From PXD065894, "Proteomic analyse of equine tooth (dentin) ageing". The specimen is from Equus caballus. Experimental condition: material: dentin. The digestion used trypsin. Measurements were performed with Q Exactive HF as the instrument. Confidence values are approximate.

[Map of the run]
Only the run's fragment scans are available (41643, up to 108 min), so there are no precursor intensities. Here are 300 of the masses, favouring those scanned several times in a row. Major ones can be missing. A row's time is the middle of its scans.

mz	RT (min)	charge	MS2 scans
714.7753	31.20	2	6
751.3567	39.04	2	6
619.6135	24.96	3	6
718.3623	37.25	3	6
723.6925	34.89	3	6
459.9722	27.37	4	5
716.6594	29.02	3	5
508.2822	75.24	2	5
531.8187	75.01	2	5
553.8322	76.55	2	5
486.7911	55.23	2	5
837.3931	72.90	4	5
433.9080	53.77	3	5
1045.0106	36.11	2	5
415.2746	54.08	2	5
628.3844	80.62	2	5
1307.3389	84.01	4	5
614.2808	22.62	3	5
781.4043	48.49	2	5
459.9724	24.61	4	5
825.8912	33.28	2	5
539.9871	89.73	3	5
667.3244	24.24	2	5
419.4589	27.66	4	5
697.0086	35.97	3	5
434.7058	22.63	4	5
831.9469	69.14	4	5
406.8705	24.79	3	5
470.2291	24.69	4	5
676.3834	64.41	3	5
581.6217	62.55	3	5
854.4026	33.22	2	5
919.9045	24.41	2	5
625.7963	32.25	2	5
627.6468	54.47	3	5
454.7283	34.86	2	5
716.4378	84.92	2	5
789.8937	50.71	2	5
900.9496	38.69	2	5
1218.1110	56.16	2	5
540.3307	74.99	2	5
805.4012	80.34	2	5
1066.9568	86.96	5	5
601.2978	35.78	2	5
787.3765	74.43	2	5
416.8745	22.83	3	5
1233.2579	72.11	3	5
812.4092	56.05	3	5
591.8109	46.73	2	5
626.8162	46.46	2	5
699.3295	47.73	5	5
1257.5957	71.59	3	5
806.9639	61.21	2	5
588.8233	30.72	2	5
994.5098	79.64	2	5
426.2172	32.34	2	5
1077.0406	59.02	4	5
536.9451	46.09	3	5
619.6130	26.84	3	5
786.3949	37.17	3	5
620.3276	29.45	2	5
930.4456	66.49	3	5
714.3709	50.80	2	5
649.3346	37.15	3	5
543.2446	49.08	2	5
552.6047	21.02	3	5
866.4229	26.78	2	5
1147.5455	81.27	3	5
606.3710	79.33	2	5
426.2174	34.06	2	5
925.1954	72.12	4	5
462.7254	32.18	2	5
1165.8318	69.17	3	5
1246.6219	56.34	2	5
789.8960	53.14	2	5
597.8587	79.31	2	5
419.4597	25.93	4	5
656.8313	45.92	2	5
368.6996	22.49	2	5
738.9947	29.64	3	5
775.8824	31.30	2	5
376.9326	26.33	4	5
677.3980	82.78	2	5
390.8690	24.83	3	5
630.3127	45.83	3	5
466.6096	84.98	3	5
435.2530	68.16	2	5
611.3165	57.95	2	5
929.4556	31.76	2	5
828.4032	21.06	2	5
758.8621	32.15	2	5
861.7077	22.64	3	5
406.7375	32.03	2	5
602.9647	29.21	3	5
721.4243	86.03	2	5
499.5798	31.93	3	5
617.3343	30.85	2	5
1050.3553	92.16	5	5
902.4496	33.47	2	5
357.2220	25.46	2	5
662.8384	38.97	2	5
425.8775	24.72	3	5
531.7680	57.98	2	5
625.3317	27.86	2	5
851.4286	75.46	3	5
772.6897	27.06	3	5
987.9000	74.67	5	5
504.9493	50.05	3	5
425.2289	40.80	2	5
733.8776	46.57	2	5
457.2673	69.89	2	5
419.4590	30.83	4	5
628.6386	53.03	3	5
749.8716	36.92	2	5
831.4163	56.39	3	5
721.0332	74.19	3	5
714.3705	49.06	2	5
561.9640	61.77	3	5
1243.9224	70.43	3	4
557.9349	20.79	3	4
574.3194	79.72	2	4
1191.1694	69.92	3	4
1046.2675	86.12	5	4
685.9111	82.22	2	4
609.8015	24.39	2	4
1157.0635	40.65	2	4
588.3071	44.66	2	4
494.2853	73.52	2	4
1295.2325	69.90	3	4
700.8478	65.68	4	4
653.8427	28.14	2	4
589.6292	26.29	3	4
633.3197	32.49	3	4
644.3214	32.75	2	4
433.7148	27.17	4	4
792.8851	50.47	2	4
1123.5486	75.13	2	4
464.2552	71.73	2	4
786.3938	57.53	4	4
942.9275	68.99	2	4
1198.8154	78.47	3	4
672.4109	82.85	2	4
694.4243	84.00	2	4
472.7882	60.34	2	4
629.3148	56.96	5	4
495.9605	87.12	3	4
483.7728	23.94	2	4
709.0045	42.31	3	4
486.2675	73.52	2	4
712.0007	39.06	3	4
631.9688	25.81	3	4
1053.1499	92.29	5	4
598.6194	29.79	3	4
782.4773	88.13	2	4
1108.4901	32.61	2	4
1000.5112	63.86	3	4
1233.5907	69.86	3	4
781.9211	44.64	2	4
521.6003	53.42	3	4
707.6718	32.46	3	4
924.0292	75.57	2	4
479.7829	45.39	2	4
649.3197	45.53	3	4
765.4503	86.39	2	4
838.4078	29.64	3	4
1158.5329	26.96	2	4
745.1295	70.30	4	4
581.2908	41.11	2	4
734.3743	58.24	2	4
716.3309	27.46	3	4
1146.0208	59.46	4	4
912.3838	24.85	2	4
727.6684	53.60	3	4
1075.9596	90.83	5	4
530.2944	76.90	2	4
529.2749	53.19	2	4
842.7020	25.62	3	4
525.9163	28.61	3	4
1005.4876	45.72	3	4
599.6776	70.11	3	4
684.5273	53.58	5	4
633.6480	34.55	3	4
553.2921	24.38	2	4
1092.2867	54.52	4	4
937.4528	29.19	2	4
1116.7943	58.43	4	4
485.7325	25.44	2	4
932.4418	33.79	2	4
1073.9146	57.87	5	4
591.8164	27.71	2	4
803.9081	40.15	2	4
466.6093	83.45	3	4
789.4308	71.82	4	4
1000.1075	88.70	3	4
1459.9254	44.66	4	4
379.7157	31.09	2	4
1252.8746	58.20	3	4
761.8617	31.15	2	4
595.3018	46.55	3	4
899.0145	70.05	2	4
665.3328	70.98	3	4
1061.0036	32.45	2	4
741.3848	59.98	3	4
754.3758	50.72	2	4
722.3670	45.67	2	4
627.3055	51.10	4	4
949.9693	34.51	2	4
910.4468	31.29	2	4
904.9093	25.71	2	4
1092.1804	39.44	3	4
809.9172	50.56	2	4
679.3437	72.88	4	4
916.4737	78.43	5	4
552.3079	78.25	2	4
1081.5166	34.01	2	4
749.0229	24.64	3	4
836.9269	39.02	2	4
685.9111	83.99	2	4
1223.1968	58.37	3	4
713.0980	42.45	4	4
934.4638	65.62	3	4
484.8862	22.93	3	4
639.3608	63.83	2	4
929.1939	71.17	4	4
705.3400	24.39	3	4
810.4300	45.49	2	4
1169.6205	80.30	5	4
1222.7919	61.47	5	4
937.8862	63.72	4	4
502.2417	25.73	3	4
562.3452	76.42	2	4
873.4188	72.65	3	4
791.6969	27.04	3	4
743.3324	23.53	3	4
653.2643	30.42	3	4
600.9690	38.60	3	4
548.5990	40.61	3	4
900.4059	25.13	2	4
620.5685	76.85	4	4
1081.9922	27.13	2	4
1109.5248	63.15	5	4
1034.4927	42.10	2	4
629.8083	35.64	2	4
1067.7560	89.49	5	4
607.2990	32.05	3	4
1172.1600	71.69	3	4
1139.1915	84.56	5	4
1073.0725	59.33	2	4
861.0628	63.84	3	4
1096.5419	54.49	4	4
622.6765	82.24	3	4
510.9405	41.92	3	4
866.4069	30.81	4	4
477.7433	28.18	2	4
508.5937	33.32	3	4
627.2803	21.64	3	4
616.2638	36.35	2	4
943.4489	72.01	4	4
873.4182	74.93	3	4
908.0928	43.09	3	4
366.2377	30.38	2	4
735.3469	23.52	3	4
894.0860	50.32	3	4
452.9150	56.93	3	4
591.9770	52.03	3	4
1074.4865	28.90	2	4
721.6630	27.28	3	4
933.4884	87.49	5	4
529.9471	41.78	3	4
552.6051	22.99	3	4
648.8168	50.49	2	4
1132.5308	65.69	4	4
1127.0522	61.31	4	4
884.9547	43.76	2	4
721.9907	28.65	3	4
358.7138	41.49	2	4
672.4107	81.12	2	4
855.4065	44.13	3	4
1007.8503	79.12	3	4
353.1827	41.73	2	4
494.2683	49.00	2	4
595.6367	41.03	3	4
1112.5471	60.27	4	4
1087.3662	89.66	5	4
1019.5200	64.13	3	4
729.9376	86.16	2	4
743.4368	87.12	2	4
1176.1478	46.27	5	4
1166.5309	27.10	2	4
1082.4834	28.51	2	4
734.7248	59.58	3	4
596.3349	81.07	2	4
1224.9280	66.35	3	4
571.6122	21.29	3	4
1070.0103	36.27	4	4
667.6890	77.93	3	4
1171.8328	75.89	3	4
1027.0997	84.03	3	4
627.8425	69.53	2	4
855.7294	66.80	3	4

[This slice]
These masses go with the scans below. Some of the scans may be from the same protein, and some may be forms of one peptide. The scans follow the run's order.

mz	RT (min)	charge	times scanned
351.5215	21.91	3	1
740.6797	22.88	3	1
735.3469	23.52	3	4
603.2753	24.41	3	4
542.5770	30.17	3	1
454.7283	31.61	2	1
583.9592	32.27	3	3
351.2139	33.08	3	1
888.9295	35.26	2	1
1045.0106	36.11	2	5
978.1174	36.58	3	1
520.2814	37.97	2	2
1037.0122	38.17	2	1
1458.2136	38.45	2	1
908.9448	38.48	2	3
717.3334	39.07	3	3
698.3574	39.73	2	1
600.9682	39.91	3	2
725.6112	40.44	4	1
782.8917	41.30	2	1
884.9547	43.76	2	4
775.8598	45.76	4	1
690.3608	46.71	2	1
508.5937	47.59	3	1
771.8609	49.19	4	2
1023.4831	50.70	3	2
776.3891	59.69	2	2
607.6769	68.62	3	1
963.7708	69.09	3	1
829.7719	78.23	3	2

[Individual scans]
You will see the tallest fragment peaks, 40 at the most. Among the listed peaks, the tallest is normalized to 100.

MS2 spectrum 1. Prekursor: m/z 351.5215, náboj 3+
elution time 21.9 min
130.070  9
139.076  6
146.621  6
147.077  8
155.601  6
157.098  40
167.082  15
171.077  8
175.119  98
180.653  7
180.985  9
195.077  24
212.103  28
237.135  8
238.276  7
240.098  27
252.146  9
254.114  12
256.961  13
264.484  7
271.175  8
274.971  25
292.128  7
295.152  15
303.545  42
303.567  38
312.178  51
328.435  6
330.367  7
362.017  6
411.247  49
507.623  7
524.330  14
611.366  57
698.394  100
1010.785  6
Call: EQPSSIVHR
Conf.: 99%
Assignments: 175.119 y(1), 312.178 y(2), 411.247 y(3), 524.330 y(4), 611.366 y(5), 698.394 y(6), 295.152 y(2)-NH3, 240.098 b(2)-H2O, 237.135 internal VH

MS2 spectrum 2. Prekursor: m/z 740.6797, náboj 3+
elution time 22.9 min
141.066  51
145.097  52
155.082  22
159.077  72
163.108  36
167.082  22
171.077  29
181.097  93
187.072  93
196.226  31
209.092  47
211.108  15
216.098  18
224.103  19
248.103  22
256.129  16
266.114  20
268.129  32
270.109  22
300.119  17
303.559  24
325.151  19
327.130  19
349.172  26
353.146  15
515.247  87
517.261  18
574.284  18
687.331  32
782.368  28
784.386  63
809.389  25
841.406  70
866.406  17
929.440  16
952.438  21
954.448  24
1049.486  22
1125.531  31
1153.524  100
Call: no peptide assigned

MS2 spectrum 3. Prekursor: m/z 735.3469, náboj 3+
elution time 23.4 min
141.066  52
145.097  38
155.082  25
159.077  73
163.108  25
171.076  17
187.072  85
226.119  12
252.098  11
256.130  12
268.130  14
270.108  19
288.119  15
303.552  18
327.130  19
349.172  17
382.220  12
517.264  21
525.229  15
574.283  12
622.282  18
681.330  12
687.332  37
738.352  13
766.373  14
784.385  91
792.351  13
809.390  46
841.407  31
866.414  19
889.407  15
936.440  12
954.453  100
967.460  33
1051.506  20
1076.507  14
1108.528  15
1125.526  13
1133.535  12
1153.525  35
Call: no peptide assigned

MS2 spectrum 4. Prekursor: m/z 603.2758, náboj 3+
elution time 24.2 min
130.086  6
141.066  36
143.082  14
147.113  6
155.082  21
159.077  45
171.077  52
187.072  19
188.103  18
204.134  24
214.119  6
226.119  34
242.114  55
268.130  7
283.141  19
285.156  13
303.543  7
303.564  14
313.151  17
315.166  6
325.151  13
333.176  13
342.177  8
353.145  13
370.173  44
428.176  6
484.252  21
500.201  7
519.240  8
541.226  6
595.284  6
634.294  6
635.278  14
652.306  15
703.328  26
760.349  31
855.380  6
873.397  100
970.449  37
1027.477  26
Call: GPSGP[+15.9949]QGPSGPP[+15.9949]GP[+15.9949]AGEEGK
Conf.: 30%
Alternatives: GPSGPQGP[+15.9949]SGPP[+15.9949]GP[+15.9949]AGEEGK - 30%; GP[+15.9949]SGPQGPSGPP[+15.9949]GP[+15.9949]AGEEGK - 10%
Positional isomers that this scan does not fully resolve.
Assignments (first sequence): 147.113 y(1), 204.134 y(2), 333.176 y(3), 519.240 y(5), 703.328 y(7), 760.349 y(8), 873.397 y(9), 970.449 y(10), 1027.477 y(11), 155.082 b(2), 242.114 b(3), 130.086 y(1)-NH3, 315.166 y(3)-H2O, 855.380 y(9)-H2O, 214.119 a(3), 143.082 internal GP[+15.9949]-CO, 159.077 internal GE-CO, 171.077 internal GP[+15.9949], 187.072 internal GE, 268.130 internal GPP[+15.9949], 283.141 internal QGP, 325.151 internal GPP[+15.9949]G, 370.173 internal QGPS, 500.201 internal P[+15.9949]AGEE, 541.226 internal P[+15.9949]GP[+15.9949]AGE

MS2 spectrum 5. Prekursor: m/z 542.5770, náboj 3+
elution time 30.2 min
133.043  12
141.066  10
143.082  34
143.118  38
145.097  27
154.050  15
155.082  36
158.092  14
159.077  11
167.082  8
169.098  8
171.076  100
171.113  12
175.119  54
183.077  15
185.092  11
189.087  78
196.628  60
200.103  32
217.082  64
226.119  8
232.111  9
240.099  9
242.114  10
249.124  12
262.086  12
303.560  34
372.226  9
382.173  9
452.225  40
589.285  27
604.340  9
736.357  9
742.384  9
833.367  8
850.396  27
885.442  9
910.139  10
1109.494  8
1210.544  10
Call: SEAQTC[+57.0215]VNFHGGYR
Conf.: 99%
Assignments: 175.119 y(1), 452.225 y(4), 589.285 y(5), 736.357 y(6), 850.396 y(7), 1109.494 y(9), 1210.544 y(10), 217.082 b(2), 158.092 y(1)-NH3, 833.367 y(7)-NH3, 189.087 a(2), 133.043 imm C(cam)

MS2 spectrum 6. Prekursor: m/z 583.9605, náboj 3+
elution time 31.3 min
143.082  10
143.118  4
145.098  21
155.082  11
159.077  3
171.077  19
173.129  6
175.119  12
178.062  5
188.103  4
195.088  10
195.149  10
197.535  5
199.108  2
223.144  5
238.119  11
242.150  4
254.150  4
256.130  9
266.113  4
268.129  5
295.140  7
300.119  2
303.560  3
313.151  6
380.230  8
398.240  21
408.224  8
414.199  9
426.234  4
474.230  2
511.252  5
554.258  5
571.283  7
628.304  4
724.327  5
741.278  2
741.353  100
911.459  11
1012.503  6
Call: GARGEP[+15.9949]GPTGLP[+15.9949]GPP[+15.9949]GER
Conf.: 35%
Assignments: 175.119 y(1), 474.230 y(4), 571.283 y(5), 628.304 y(6), 741.353 y(7), 911.459 y(9), 1012.503 y(10), 554.258 y(5)-NH3, 724.327 y(7)-NH3, 238.119 internal GPT-H2O, 256.130 internal GPT, 268.129 internal P[+15.9949]GP, 300.119 internal GEP[+15.9949], 313.151 internal GPTG

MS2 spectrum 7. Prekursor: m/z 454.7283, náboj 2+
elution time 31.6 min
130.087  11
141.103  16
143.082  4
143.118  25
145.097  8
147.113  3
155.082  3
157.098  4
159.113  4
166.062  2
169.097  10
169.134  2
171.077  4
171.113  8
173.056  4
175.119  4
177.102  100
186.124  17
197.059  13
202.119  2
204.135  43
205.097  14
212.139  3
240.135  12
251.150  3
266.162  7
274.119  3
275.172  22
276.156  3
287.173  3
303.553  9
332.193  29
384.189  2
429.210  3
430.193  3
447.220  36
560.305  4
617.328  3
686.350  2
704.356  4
Call: GFSGLD[+57.0215]GAK
Conf.: 60%
Alternatives: GFSGLDGAK[+57.0215] - 5%
Positional isomers that this scan does not fully resolve.
Assignments (first sequence): 147.113 y(1), 275.172 y(3), 447.220 y(4), 560.305 y(5), 617.328 y(6), 704.356 y(7), 205.097 b(2), 130.087 y(1)-NH3, 429.210 y(4)-H2O, 430.193 y(4)-NH3, 686.350 y(7)-H2O, 274.119 b(3)-H2O, 177.102 a(2), 143.118 internal GL-CO, 171.113 internal GL

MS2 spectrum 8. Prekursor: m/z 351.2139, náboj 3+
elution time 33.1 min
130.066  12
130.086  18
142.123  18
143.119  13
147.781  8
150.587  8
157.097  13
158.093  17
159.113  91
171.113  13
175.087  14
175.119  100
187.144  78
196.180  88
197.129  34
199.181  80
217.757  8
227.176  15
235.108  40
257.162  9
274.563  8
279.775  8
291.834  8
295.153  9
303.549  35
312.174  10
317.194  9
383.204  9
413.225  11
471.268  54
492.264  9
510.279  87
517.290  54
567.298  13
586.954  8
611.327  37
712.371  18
Call: LLLTTPTHR
Conf.: 99%
Assignments: 175.119 y(1), 312.174 y(2), 413.225 y(3), 510.279 y(4), 611.327 y(5), 712.371 y(6), 227.176 b(2), 158.093 y(1)-NH3, 295.153 y(2)-NH3, 492.264 y(4)-H2O, 199.181 a(2)

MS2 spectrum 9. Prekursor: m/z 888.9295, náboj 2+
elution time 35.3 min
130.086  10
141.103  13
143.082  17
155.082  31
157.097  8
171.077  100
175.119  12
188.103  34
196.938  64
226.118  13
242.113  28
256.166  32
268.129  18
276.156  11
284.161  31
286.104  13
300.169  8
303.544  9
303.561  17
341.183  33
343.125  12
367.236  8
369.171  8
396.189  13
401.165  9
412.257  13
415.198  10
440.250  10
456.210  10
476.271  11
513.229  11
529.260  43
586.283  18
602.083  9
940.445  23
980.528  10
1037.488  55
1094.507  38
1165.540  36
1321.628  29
Call: GDP[+15.9949]GIGVAGPP[+15.9949]GPSGPP[+15.9949]GDK
Conf.: 65%
Assignments: 529.260 y(5), 586.283 y(6), 940.445 y(10), 1037.488 y(11), 1094.507 y(12), 1165.540 y(13), 1321.628 y(15), 286.104 b(3), 343.125 b(4), 456.210 b(5), 513.229 b(6), 130.086 y(1)-NH3, 226.118 internal AGP, 242.113 internal GPS, 268.129 internal GPP[+15.9949], 284.161 internal P[+15.9949]GI, 341.183 internal P[+15.9949]GIG, 440.250 internal P[+15.9949]GIGV

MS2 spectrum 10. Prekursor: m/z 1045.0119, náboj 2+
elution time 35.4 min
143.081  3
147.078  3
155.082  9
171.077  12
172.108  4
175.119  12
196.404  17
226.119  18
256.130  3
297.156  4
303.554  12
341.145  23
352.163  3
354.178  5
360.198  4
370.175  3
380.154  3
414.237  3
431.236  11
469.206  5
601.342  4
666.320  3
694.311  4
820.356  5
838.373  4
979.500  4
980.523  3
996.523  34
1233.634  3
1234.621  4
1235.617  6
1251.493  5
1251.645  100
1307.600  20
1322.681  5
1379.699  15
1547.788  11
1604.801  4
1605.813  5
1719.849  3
Call: GSPGADGPAGAPGTP[+15.9949]GPQGIAGQR
Conf.: 35%
Assignments: 175.119 y(1), 360.198 y(3), 431.236 y(4), 601.342 y(6), 996.523 y(10), 1251.645 y(13), 1322.681 y(14), 1379.699 y(15), 1547.788 y(17), 1604.801 y(18), 1719.849 y(19), 370.175 b(5), 838.373 b(11), 979.500 y(10)-NH3, 1233.634 y(13)-H2O, 1234.621 y(13)-NH3, 352.163 b(5)-H2O, 820.356 b(11)-H2O, 143.081 internal P[+15.9949]G-CO, 155.082 internal PG, 171.077 internal P[+15.9949]G, 226.119 internal PQ, 256.130 internal PGT, 297.156 internal PAGA, 341.145 internal PGAD, 1235.617 y(13)-NH3+i, 1605.813 y(18)+i

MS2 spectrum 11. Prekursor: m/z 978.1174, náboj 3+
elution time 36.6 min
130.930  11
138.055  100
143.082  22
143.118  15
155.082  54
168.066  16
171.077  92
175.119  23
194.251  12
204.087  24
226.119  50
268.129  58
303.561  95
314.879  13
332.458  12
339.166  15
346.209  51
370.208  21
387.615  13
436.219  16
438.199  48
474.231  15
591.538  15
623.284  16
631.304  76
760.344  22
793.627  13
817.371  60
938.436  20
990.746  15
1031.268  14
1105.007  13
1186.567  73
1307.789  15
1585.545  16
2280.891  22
Call: GEPGPP[+15.9949]GPAGFAGPP[+15.9949]GADGQP[+15.9949]GAKGEP[+15.9949]GDAGAK
Conf.: 15%
Alternatives: GEP[+15.9949]GPP[+15.9949]GPAGFAGPPGADGQP[+15.9949]GAKGEP[+15.9949]GDAGAK - 10%; GEP[+15.9949]GPPGPAGFAGPP[+15.9949]GADGQP[+15.9949]GAKGEP[+15.9949]GDAGAK - 10%
Positional isomers that this scan does not fully resolve.
Assignments (first sequence): 346.209 y(4), 631.304 y(7), 760.344 y(8), 817.371 y(9), 1186.567 y(13), 438.199 b(5), 226.119 internal GPA, 268.129 internal GPP[+15.9949], 339.166 internal P[+15.9949]GPA, 370.208 internal P[+15.9949]GAK, 436.219 internal PP[+15.9949]GPA

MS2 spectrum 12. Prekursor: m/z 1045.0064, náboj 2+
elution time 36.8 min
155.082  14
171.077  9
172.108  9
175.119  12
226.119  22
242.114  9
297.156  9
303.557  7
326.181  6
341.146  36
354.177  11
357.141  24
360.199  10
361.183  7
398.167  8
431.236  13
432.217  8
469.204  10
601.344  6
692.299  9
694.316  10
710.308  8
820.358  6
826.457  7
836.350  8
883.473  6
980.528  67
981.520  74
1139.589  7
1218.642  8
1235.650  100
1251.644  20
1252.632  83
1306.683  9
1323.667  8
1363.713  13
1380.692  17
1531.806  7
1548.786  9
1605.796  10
Call: GSP[+15.9949]GADGPAGAPGTPGPQGIAGQR
Conf.: 30%
Assignments: 175.119 y(1), 360.199 y(3), 431.236 y(4), 601.344 y(6), 826.457 y(8), 883.473 y(9), 980.528 y(10), 1235.650 y(13), 1306.683 y(14), 1363.713 y(15), 1531.806 y(17), 1218.642 y(13)-NH3, 836.350 b(11)-H2O, 226.119 internal GPA, 242.114 internal P[+15.9949]GA, 297.156 internal PAGA, 341.146 internal ADGP, 357.141 internal P[+15.9949]GAD

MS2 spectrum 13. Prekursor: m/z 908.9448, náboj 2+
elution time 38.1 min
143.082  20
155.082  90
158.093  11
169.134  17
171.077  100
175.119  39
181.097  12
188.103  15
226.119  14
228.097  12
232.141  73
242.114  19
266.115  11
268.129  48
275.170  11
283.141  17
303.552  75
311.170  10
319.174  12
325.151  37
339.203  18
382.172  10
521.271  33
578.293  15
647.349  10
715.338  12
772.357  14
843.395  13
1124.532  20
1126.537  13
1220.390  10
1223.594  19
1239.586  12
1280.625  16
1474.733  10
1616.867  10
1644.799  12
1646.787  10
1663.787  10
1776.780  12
Call: GPP[+15.9949]GPVGP[+15.9949]P[+15.9949]GLAGPP[+15.9949]GESGR
Conf.: 40%
Alternatives: GPP[+15.9949]GP[+15.9949]VGPP[+15.9949]GLAGPP[+15.9949]GESGR - 20%
Positional isomers that this scan does not fully resolve.
Assignments (first sequence): 175.119 y(1), 232.141 y(2), 319.174 y(3), 715.338 y(7), 772.357 y(8), 843.395 y(9), 1239.586 y(13), 155.082 b(2), 268.129 b(3), 325.151 b(4), 521.271 b(6), 578.293 b(7), 158.093 y(1)-NH3, 1474.733 y(16)-H2O, 1644.799 y(18)-H2O, 143.082 internal P[+15.9949]G-CO, 171.077 internal P[+15.9949]G, 226.119 internal AGP, 311.170 internal GPVG, 339.203 internal LAGP

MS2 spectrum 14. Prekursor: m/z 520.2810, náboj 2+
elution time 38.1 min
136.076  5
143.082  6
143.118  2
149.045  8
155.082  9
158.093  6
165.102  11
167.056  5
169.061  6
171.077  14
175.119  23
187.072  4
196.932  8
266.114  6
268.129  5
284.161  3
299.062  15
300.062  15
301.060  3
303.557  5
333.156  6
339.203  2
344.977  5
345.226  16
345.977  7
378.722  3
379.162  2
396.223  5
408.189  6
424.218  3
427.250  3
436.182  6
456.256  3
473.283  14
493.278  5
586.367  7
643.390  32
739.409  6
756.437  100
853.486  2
Call: EGPP[+15.9949]GLQGLR
Conf.: 90%
Assignments: 175.119 y(1), 345.226 y(3), 473.283 y(4), 586.367 y(5), 643.390 y(6), 756.437 y(7), 378.722 y(7)^2, 853.486 y(8), 427.250 y(8)^2, 187.072 b(2), 158.093 y(1)-NH3, 456.256 y(4)-NH3, 739.409 y(7)-NH3, 169.061 b(2)-H2O, 266.114 b(3)-H2O, 379.162 b(4)-H2O, 436.182 b(5)-H2O, 143.082 internal P[+15.9949]G-CO, 155.082 internal GP, 171.077 internal P[+15.9949]G, 268.129 internal GPP[+15.9949], 284.161 internal P[+15.9949]GL

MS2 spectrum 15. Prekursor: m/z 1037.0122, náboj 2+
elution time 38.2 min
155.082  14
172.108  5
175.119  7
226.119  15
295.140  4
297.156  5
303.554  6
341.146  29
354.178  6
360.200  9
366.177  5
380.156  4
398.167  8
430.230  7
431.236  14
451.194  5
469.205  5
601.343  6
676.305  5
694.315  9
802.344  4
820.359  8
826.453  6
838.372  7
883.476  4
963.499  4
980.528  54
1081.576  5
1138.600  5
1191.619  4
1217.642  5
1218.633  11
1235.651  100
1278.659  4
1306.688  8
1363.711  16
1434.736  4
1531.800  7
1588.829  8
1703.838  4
Call: GSPGADGPAGAPGTPGPQGIAGQR
Conf.: 99%
Assignments: 175.119 y(1), 360.200 y(3), 431.236 y(4), 601.343 y(6), 826.453 y(8), 883.476 y(9), 980.528 y(10), 1081.576 y(11), 1138.600 y(12), 1235.651 y(13), 1306.688 y(14), 1363.711 y(15), 1434.736 y(16), 1531.800 y(17), 1588.829 y(18), 1703.838 y(19), 838.372 b(11), 963.499 y(10)-NH3, 1217.642 y(13)-H2O, 1218.633 y(13)-NH3, 820.359 b(11)-H2O, 155.082 internal PG, 226.119 internal PQ, 297.156 internal PAGA, 341.146 internal PGAD, 398.167 internal PGADG

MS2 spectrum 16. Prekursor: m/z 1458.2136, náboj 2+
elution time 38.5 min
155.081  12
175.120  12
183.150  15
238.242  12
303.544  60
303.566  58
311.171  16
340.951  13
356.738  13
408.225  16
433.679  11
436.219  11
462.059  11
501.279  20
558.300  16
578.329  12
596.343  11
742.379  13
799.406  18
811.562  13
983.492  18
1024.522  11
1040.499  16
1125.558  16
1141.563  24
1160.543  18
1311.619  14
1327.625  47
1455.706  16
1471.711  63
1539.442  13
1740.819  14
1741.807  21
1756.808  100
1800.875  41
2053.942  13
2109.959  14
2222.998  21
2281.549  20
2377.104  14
Call: not identified

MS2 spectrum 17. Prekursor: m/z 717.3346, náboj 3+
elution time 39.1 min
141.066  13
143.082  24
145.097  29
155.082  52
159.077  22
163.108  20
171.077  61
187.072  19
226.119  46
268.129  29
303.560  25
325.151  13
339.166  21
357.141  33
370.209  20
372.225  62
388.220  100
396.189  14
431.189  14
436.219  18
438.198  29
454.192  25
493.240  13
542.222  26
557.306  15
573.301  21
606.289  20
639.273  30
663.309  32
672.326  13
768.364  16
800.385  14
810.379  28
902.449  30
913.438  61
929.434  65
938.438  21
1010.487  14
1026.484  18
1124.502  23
Call: no reliable match

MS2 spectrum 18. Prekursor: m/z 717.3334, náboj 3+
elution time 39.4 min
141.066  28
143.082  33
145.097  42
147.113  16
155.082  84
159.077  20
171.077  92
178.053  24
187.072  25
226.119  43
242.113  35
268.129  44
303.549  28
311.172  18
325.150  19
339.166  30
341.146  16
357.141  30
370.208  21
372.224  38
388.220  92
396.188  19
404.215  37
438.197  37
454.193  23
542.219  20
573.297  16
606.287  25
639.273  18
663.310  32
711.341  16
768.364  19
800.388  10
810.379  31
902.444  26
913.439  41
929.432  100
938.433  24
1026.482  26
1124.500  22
Call: GEP[+15.9949]GPP[+15.9949]GPAGFAGPP[+15.9949]GADGQP[+15.9949]GAK
Conf.: 25%
Assignments: 147.113 y(1), 388.220 y(4), 573.297 y(6), 929.432 y(10), 1026.482 y(11), 187.072 b(2), 357.141 b(4), 454.193 b(5), 1124.500 b(13), 370.208 y(4)-H2O, 159.077 a(2), 226.119 internal GPA, 242.113 internal P[+15.9949]GA, 268.129 internal P[+15.9949]GP, 325.150 internal GPP[+15.9949]G, 339.166 internal P[+15.9949]GPA, 396.188 internal P[+15.9949]GPAG, 438.197 internal P[+15.9949]GPP[+15.9949]G, 542.219 internal P[+15.9949]GADGQ

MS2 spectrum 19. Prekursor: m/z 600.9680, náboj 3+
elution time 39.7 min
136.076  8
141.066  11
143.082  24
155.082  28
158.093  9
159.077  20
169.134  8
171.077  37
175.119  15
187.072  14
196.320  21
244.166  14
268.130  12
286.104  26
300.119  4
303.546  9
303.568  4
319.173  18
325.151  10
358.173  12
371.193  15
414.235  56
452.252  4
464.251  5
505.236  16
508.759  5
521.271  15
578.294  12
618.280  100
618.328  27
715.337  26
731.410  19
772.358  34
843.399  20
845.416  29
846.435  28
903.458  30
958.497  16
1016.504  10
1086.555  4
Call: GPP[+15.9949]GPVGPP[+15.9949]GLAGPP[+15.9949]GESGR
Conf.: 65%
Assignments: 175.119 y(1), 319.173 y(3), 505.236 y(5), 618.280 y(6), 715.337 y(7), 358.173 y(7)^2, 772.358 y(8), 843.399 y(9), 155.082 b(2), 268.130 b(3), 325.151 b(4), 521.271 b(6), 578.294 b(7), 845.416 b(10), 958.497 b(11), 1086.555 b(13), 158.093 y(1)-NH3, 143.082 internal P[+15.9949]G-CO, 159.077 internal GE-CO, 171.077 internal P[+15.9949]G, 187.072 internal GE, 300.119 internal P[+15.9949]GE, 452.252 internal PP[+15.9949]GLA, 464.251 internal PP[+15.9949]GPV

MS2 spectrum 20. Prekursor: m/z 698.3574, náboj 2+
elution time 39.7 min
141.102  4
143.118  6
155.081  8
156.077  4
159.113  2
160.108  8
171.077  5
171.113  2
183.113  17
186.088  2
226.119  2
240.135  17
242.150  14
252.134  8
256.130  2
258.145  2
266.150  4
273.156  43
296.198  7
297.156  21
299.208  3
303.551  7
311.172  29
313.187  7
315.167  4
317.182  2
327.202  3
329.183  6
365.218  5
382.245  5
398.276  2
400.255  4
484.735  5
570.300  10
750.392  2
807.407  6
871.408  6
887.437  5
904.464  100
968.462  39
Call: AGISVPGPM[+15.9949]GPSGPR
Conf.: 70%
Alternatives: AGISVPGP[+15.9949]MGPSGPR - 10%
Positional isomers that this scan does not fully resolve.
Assignments (first sequence): 570.300 y(6), 871.408 y(9), 968.462 y(10), 484.735 y(10)^2, 242.150 b(3), 329.183 b(4), 750.392 y(8)-CH4SO, 807.407 y(9)-CH4SO, 904.464 y(10)-CH4SO, 311.172 b(4)-H2O, 240.135 internal GIS-H2O, 252.134 internal PGP, 258.145 internal GIS

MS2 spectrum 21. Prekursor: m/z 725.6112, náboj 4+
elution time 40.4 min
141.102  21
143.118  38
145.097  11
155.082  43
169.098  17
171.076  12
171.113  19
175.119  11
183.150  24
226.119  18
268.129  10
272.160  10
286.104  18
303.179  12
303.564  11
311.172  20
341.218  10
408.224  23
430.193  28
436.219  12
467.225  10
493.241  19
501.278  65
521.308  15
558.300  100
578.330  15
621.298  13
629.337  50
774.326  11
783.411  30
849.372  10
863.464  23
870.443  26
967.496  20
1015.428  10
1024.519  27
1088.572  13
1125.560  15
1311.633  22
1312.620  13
Call: GLTGPIGPP[+15.9949]GP[+15.9949]AGAP[+15.9949]GDKGETGPSGPAGPTGAR
Conf.: 25%
Alternatives: GLTGPIGP[+15.9949]P[+15.9949]GPAGAP[+15.9949]GDKGETGPSGPAGPTGAR - 10%
Positional isomers that this scan does not fully resolve.
Assignments (first sequence): 175.119 y(1), 303.179 y(3), 501.278 y(5), 558.300 y(6), 629.337 y(7), 783.411 y(9), 870.443 y(10), 967.496 y(11), 1024.519 y(12), 1125.560 y(13), 1311.633 y(15), 171.113 b(2), 272.160 b(3), 863.464 b(10), 311.172 b(4)-H2O, 408.224 b(5)-H2O, 521.308 b(6)-H2O, 578.330 b(7)-H2O, 143.118 a(2), 141.102 internal PA-CO, 155.082 internal GP, 169.098 internal PA, 171.076 internal P[+15.9949]G, 226.119 internal GPA, 268.129 internal GPP[+15.9949], 286.104 internal P[+15.9949]GD, 430.193 internal DKGE, 467.225 internal PSGPAG

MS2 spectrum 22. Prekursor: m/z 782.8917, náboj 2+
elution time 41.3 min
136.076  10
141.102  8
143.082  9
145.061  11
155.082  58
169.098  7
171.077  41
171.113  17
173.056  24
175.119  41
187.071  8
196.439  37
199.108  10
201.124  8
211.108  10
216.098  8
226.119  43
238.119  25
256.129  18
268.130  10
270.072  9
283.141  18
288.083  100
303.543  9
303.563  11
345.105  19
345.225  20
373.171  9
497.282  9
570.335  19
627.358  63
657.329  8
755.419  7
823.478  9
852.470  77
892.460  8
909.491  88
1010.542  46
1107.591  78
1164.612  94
Call: DGDIGPTGPQGPQGLR
Conf.: 99%
Assignments: 175.119 y(1), 345.225 y(3), 570.335 y(5), 627.358 y(6), 755.419 y(7), 852.470 y(8), 909.491 y(9), 1010.542 y(10), 1107.591 y(11), 1164.612 y(12), 173.056 b(2), 288.083 b(3), 892.460 y(9)-NH3, 270.072 b(3)-H2O, 145.061 a(2), 155.082 internal GP, 171.113 internal IG, 199.108 internal PT, 226.119 internal PQ, 238.119 internal GPT-H2O, 256.129 internal GPT, 283.141 internal GPQ

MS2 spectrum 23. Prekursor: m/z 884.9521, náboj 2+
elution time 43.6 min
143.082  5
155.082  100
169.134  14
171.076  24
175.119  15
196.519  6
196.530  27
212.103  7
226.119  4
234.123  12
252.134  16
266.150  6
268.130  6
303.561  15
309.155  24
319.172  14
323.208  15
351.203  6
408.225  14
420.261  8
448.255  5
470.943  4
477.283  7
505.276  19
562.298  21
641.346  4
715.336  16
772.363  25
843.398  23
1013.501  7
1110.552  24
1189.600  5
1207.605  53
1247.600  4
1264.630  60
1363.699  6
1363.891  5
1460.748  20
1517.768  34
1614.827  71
Call: GPPGPVGPPGLAGPP[+15.9949]GESGR
Conf.: 70%
Assignments: 175.119 y(1), 319.172 y(3), 715.336 y(7), 772.363 y(8), 843.398 y(9), 1013.501 y(11), 1110.552 y(12), 1207.605 y(13), 1264.630 y(14), 1363.699 y(15), 1460.748 y(16), 1517.768 y(17), 1614.827 y(18), 155.082 b(2), 252.134 b(3), 309.155 b(4), 505.276 b(6), 562.298 b(7), 1189.600 y(13)-H2O, 1247.600 y(14)-NH3, 234.123 b(3)-H2O, 641.346 b(8)-H2O, 477.283 a(6), 143.082 internal P[+15.9949]G-CO, 171.076 internal P[+15.9949]G, 226.119 internal AGP, 268.130 internal GPP[+15.9949], 351.203 internal PGPV, 408.225 internal PGPVG, 448.255 internal PPGPV

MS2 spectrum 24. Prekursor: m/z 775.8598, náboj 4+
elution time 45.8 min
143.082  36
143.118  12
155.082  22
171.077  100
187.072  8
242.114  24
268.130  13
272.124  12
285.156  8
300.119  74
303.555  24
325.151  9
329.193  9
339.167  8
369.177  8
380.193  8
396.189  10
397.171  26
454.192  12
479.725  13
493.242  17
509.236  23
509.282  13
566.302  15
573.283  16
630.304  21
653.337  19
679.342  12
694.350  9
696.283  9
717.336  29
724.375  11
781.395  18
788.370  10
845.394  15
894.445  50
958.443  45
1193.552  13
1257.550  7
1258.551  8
Call: GLP[+15.9949]GPP[+15.9949]GAPGPQGFQGPP[+15.9949]GEP[+15.9949]GEP[+15.9949]GASGPM[+15.9949]GPR
Conf.: 10%
Alternatives: GLP[+15.9949]GPP[+15.9949]GAP[+15.9949]GPQGFQGPPGEP[+15.9949]GEP[+15.9949]GASGPM[+15.9949]GPR - 10%; GLP[+15.9949]GPP[+15.9949]GAPGPQGFQGPP[+15.9949]GEP[+15.9949]GEP[+15.9949]GASGP[+15.9949]MGPR - 5%
Positional isomers that this scan does not fully resolve.
Assignments (first sequence): 329.193 y(3), 573.283 y(5), 630.304 y(6), 717.336 y(7), 788.370 y(8), 845.394 y(9), 958.443 y(10), 479.725 y(10)^2, 1257.550 y(13), 679.342 b(8), 509.282 y(5)-CH4SO, 566.302 y(6)-CH4SO, 653.337 y(7)-CH4SO, 724.375 y(8)-CH4SO, 781.395 y(9)-CH4SO, 894.445 y(10)-CH4SO, 1193.552 y(13)-CH4SO, 143.118 a(2), 242.114 internal P[+15.9949]GA, 268.130 internal P[+15.9949]GP, 300.119 internal P[+15.9949]GE, 325.151 internal GPP[+15.9949]G, 339.167 internal PP[+15.9949]GA, 380.193 internal PGPQ, 396.189 internal QGPP[+15.9949], 397.171 internal PP[+15.9949]GE, 493.242 internal PP[+15.9949]GAPG, 509.236 internal P[+15.9949]GPP[+15.9949]GA, 1258.551 y(13)+i

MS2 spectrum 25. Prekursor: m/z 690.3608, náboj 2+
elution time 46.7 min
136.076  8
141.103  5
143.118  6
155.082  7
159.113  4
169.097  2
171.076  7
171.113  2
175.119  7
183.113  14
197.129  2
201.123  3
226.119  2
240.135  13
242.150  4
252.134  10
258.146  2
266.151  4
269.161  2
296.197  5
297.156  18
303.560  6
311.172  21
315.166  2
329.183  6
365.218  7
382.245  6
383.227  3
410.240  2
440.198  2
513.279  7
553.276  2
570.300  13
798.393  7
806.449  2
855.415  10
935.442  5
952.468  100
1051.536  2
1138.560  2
Call: AGISVPGPMGPSGPR
Conf.: 99%
Assignments: 175.119 y(1), 513.279 y(5), 570.300 y(6), 798.393 y(8), 855.415 y(9), 952.468 y(10), 1138.560 y(12), 242.150 b(3), 329.183 b(4), 553.276 y(6)-NH3, 935.442 y(10)-NH3, 311.172 b(4)-H2O, 410.240 b(5)-H2O, 143.118 internal GI-CO, 155.082 internal PG, 171.113 internal GI, 183.113 internal IS-H2O, 197.129 internal VP, 201.123 internal IS, 240.135 internal GIS-H2O, 252.134 internal PGP, 258.146 internal GIS, 440.198 internal PGPMG

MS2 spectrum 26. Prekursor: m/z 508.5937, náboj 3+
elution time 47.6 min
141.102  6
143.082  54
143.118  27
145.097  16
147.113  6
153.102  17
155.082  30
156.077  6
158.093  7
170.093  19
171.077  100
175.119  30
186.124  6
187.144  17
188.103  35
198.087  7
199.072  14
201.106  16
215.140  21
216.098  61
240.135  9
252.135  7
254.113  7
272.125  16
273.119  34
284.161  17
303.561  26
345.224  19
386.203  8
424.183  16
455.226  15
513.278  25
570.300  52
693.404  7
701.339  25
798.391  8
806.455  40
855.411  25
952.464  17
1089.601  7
Compared with scan 25, the neutral mass is about 144.05 Da heavier. Recurring here: scan 25's y(1), y(5), y(6), y(8), y(9) and y(10). Shifted by that mass: scan 25's b(3) to 386.203 (b(4) here).
Call: [+57.0215]-SAGISVPGPMGPSGPR
Conf.: 70%
Assignments: 175.119 y(1), 513.278 y(5), 570.300 y(6), 701.339 y(7), 798.391 y(8), 855.411 y(9), 952.464 y(10), 216.098 b(2), 273.119 b(3), 386.203 b(4), 158.093 y(1)-NH3, 198.087 b(2)-H2O, 455.226 b(5)-H2O, 188.103 a(2), 252.135 internal PGP, 284.161 internal SVP

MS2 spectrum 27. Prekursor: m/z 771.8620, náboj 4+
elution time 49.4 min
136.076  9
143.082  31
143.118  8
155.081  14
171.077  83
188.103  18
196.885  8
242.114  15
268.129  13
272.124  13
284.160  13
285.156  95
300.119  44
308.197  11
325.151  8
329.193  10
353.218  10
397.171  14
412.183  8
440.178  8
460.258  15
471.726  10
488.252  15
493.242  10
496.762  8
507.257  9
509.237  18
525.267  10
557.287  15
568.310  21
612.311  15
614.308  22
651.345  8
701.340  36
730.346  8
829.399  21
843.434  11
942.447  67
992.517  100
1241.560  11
Call: GLP[+15.9949]GPPGAP[+15.9949]GPQGFQGP[+15.9949]PGEP[+15.9949]GEP[+15.9949]GASGPMGPR
Conf.: 5%
Alternatives: GLP[+15.9949]GPPGAPGPQGFQGP[+15.9949]P[+15.9949]GEP[+15.9949]GEP[+15.9949]GASGPMGPR - 5%; GLP[+15.9949]GP[+15.9949]PGAPGPQGFQGPP[+15.9949]GEP[+15.9949]GEP[+15.9949]GASGPMGPR - 5%; GLP[+15.9949]GPP[+15.9949]GAPGPQGFQGP[+15.9949]PGEP[+15.9949]GEP[+15.9949]GASGPMGPR - 5%
Positional isomers that this scan does not fully resolve.
Assignments (first sequence): 329.193 y(3), 557.287 y(5), 614.308 y(6), 701.340 y(7), 829.399 y(9), 942.447 y(10), 471.726 y(10)^2, 1241.560 y(13), 284.160 b(3), 143.118 a(2), 242.114 internal GAP[+15.9949], 268.129 internal P[+15.9949]GP, 300.119 internal GEP[+15.9949], 325.151 internal GP[+15.9949]PG, 397.171 internal P[+15.9949]PGE, 493.242 internal P[+15.9949]GPPGA

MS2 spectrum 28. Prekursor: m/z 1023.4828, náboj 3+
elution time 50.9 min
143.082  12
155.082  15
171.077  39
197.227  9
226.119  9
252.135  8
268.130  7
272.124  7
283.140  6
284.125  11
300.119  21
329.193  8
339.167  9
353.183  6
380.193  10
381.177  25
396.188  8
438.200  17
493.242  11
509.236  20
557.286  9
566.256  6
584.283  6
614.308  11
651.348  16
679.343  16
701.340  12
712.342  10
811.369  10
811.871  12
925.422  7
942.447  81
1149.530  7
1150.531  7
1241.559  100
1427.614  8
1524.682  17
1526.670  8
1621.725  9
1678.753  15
Call: GLP[+15.9949]GPP[+15.9949]GAPGPQGFQGPPGEP[+15.9949]GEP[+15.9949]GASGPMGPR
Conf.: 30%
Assignments: 329.193 y(3), 557.286 y(5), 614.308 y(6), 701.340 y(7), 942.447 y(10), 1241.559 y(13), 1427.614 y(15), 1524.682 y(16), 1621.725 y(17), 811.369 y(17)^2, 1678.753 y(18), 679.343 b(8), 925.422 y(10)-NH3, 651.348 a(8), 143.082 internal P[+15.9949]G-CO, 155.082 internal GP, 171.077 internal P[+15.9949]G, 226.119 internal PQ, 252.135 internal PGP, 268.130 internal P[+15.9949]GP, 283.140 internal GPQ, 284.125 internal PGE, 300.119 internal GEP[+15.9949], 339.167 internal PP[+15.9949]GA, 380.193 internal PGPQ, 381.177 internal P[+15.9949]GPP[+15.9949], 396.188 internal P[+15.9949]GAPG, 438.200 internal P[+15.9949]GPP[+15.9949]G, 493.242 internal PP[+15.9949]GAPG, 509.236 internal P[+15.9949]GPP[+15.9949]GA, 584.283 internal PGPQGF, 811.871 y(17)^2+i

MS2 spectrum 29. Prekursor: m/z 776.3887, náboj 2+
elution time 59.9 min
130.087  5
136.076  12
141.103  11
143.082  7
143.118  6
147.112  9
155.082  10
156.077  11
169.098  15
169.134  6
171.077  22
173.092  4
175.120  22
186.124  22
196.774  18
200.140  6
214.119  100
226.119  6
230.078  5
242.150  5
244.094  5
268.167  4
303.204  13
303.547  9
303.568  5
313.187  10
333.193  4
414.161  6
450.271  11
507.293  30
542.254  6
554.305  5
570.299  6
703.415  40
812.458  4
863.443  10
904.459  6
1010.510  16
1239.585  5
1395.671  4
Call: [+57.0215]-VGVNDFC[+57.0215]PVGFGVK
Conf.: 90%
Assignments: 147.112 y(1), 303.204 y(3), 450.271 y(4), 507.293 y(5), 703.415 y(7), 863.443 y(8), 1010.510 y(9), 1239.585 y(11), 1395.671 y(13), 214.119 b(2), 313.187 b(3), 542.254 b(5), 130.087 y(1)-NH3, 186.124 a(2), 230.078 internal ND

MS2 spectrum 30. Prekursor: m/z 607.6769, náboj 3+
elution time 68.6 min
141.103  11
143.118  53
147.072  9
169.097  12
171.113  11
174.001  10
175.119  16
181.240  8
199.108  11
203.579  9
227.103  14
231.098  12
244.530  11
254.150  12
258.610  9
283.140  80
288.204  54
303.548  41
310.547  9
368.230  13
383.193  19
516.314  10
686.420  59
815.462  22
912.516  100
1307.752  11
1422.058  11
Call: GLTEIPANLPEGIVEIR
Conf.: 99%
Assignments: 175.119 y(1), 288.204 y(2), 516.314 y(4), 686.420 y(6), 815.462 y(7), 912.516 y(8), 171.113 b(2), 254.150 b(3)-H2O, 383.193 b(4)-H2O, 143.118 a(2), 141.103 internal PA-CO, 169.097 internal PA, 199.108 internal PE-CO, 227.103 internal PE, 231.098 internal TE, 283.140 internal PAN

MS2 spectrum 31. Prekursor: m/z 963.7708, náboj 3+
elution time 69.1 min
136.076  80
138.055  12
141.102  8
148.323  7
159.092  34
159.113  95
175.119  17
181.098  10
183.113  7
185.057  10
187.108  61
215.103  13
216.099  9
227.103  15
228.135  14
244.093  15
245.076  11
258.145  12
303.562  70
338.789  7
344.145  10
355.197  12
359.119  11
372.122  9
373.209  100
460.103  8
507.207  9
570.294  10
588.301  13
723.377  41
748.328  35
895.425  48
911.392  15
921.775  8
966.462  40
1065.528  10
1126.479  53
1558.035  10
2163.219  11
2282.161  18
Call: SVVDENLSWYLDDNINTYC[+57.0215]SQPEK
Conf.: 90%
Assignments: 373.209 y(3), 588.301 y(5), 748.328 y(6), 911.392 y(7), 1126.479 y(9), 187.108 b(2), 258.145 y(2)-H2O, 355.197 y(3)-H2O, 570.294 y(5)-H2O, 159.113 a(2), 215.103 internal VD, 216.099 internal NT, 227.103 internal PE, 228.135 internal NL, 244.093 internal EN, 245.076 internal DE, 344.145 internal VDE, 359.119 internal DEN, 507.207 internal YLDD, 136.076 imm Y, 159.092 imm W

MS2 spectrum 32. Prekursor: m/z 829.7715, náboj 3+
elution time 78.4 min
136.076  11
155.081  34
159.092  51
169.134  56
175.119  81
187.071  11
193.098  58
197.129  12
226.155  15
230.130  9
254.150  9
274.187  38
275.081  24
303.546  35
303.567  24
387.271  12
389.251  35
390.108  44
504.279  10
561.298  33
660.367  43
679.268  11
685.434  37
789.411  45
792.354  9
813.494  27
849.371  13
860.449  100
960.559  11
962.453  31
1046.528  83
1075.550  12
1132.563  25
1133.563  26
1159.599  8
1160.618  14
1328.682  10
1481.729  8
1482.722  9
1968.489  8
Call: GPEEEHLGILGPVIWAEVGDTIR
Conf.: 99%
Assignments: 175.119 y(1), 389.251 y(3), 504.279 y(4), 561.298 y(5), 660.367 y(6), 789.411 y(7), 860.449 y(8), 1046.528 y(9), 1159.599 y(10), 155.081 b(2), 679.268 b(6), 792.354 b(7), 849.371 b(8), 962.453 b(9), 1075.550 b(10), 1132.563 b(11), 1328.682 b(13), 169.134 internal PV-CO, 197.129 internal PV, 254.150 internal GPV, 159.092 imm W, 1133.563 b(11)+i

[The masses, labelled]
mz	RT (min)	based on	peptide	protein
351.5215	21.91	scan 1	EQPSSIVHR	EFEMP2
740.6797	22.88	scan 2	no label	-
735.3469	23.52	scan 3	no label	-
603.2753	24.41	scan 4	GPSGP[+15.9949]QGPSGPP[+15.9949]GP[+15.9949]AGEEGK (only a guess)	a variant or close relative of COL1A1, if the peptide is right
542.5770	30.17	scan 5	SEAQTC[+57.0215]VNFHGGYR	EFEMP2
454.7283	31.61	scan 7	GFSGLD[+57.0215]GAK (uncertain)	COL1A1, if the peptide is right
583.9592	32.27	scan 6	GARGEP[+15.9949]GPTGLP[+15.9949]GPP[+15.9949]GER (only a guess)	COL1A1, if the peptide is right
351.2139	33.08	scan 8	LLLTTPTHR	SLIT3
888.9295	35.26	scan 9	GDP[+15.9949]GIGVAGPP[+15.9949]GPSGPP[+15.9949]GDK (uncertain)	COL22A1, if the peptide is right
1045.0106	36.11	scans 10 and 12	GSPGADGPAGAPGTP[+15.9949]GPQGIAGQR (only a guess)	COL1A1, if the peptide is right
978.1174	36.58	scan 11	GEPGPP[+15.9949]GPAGFAGPP[+15.9949]GADGQP[+15.9949]GAKGEP[+15.9949]GDAGAK (only a guess)	COL1A1, if the peptide is right
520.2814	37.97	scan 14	EGPP[+15.9949]GLQGLR	COL22A1
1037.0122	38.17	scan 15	GSPGADGPAGAPGTPGPQGIAGQR	COL1A1
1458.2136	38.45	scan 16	no label	-
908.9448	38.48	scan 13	GPP[+15.9949]GPVGP[+15.9949]P[+15.9949]GLAGPP[+15.9949]GESGR (only a guess)	COL1A1, if the peptide is right
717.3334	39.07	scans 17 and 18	GEP[+15.9949]GPP[+15.9949]GPAGFAGPP[+15.9949]GADGQP[+15.9949]GAK (only a guess)	COL1A1, if the peptide is right
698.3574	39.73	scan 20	AGISVPGPM[+15.9949]GPSGPR (site uncertain)	COL1A1
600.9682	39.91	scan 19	GPP[+15.9949]GPVGPP[+15.9949]GLAGPP[+15.9949]GESGR (uncertain)	COL1A1, if the peptide is right
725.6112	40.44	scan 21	GLTGPIGPP[+15.9949]GP[+15.9949]AGAP[+15.9949]GDKGETGPSGPAGPTGAR (only a guess)	COL1A1, if the peptide is right
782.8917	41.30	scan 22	DGDIGPTGPQGPQGLR	COL22A1
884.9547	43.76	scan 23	GPPGPVGPPGLAGPP[+15.9949]GESGR (uncertain)	COL1A1, if the peptide is right
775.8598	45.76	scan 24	GLP[+15.9949]GPP[+15.9949]GAPGPQGFQGPP[+15.9949]GEP[+15.9949]GEP[+15.9949]GASGPM[+15.9949]GPR (only a guess)	COL1A1, if the peptide is right
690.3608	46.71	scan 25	AGISVPGPMGPSGPR	COL1A1
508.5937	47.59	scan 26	[+57.0215]-SAGISVPGPMGPSGPR (uncertain)	COL1A1, if the peptide is right
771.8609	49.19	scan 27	GLP[+15.9949]GPPGAP[+15.9949]GPQGFQGP[+15.9949]PGEP[+15.9949]GEP[+15.9949]GASGPMGPR (only a guess)	COL1A1, if the peptide is right
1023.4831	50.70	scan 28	GLP[+15.9949]GPP[+15.9949]GAPGPQGFQGPPGEP[+15.9949]GEP[+15.9949]GASGPMGPR (only a guess)	COL1A1, if the peptide is right
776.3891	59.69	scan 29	[+57.0215]-VGVNDFC[+57.0215]PVGFGVK	BGN
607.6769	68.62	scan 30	GLTEIPANLPEGIVEIR	SLIT3
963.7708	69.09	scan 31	SVVDENLSWYLDDNINTYC[+57.0215]SQPEK	Ceruloplasmin (F6PQ46)
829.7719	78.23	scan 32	GPEEEHLGILGPVIWAEVGDTIR	Ceruloplasmin (F6PQ46)

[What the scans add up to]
- Scans 1 and 5: 2 peptides of EGF-containing fibulin-like extracellular matrix protein 2 (EFEMP2, A0A5F5PL54). These scans cover residues 369-382 and 412-420 of its 517 residues.
- Scans 8 and 30: 2 peptides of Slit homolog 3 protein (SLIT3, A0A9L0THH5). These scans cover residues 297-313 and 894-902 of its 1528 residues.
- Scans 14 and 22: 2 peptides of Collagen type XXII alpha 1 chain (COL22A1, A0A9L0R018). These scans cover residues 690-699 and 1292-1307 of its 1610 residues. Scan 9 may belong here too.
- Scans 15, 20 and 25: 2 peptides of Collagen type I alpha 1 chain (COL1A1, A0A9L0RB71). These scans cover residues 164-178 and 926-949 of its 1455 residues. Scans 4, 6, 7, 10, 11, 12, 13, 18, 19, 21, 23, 24, 26, 27 and 28 may belong here too.
- Scans 31 and 32: 2 peptides of Ceruloplasmin (CP, F6PQ46). These scans cover residues 221-244 and 439-461 of its 1066 residues.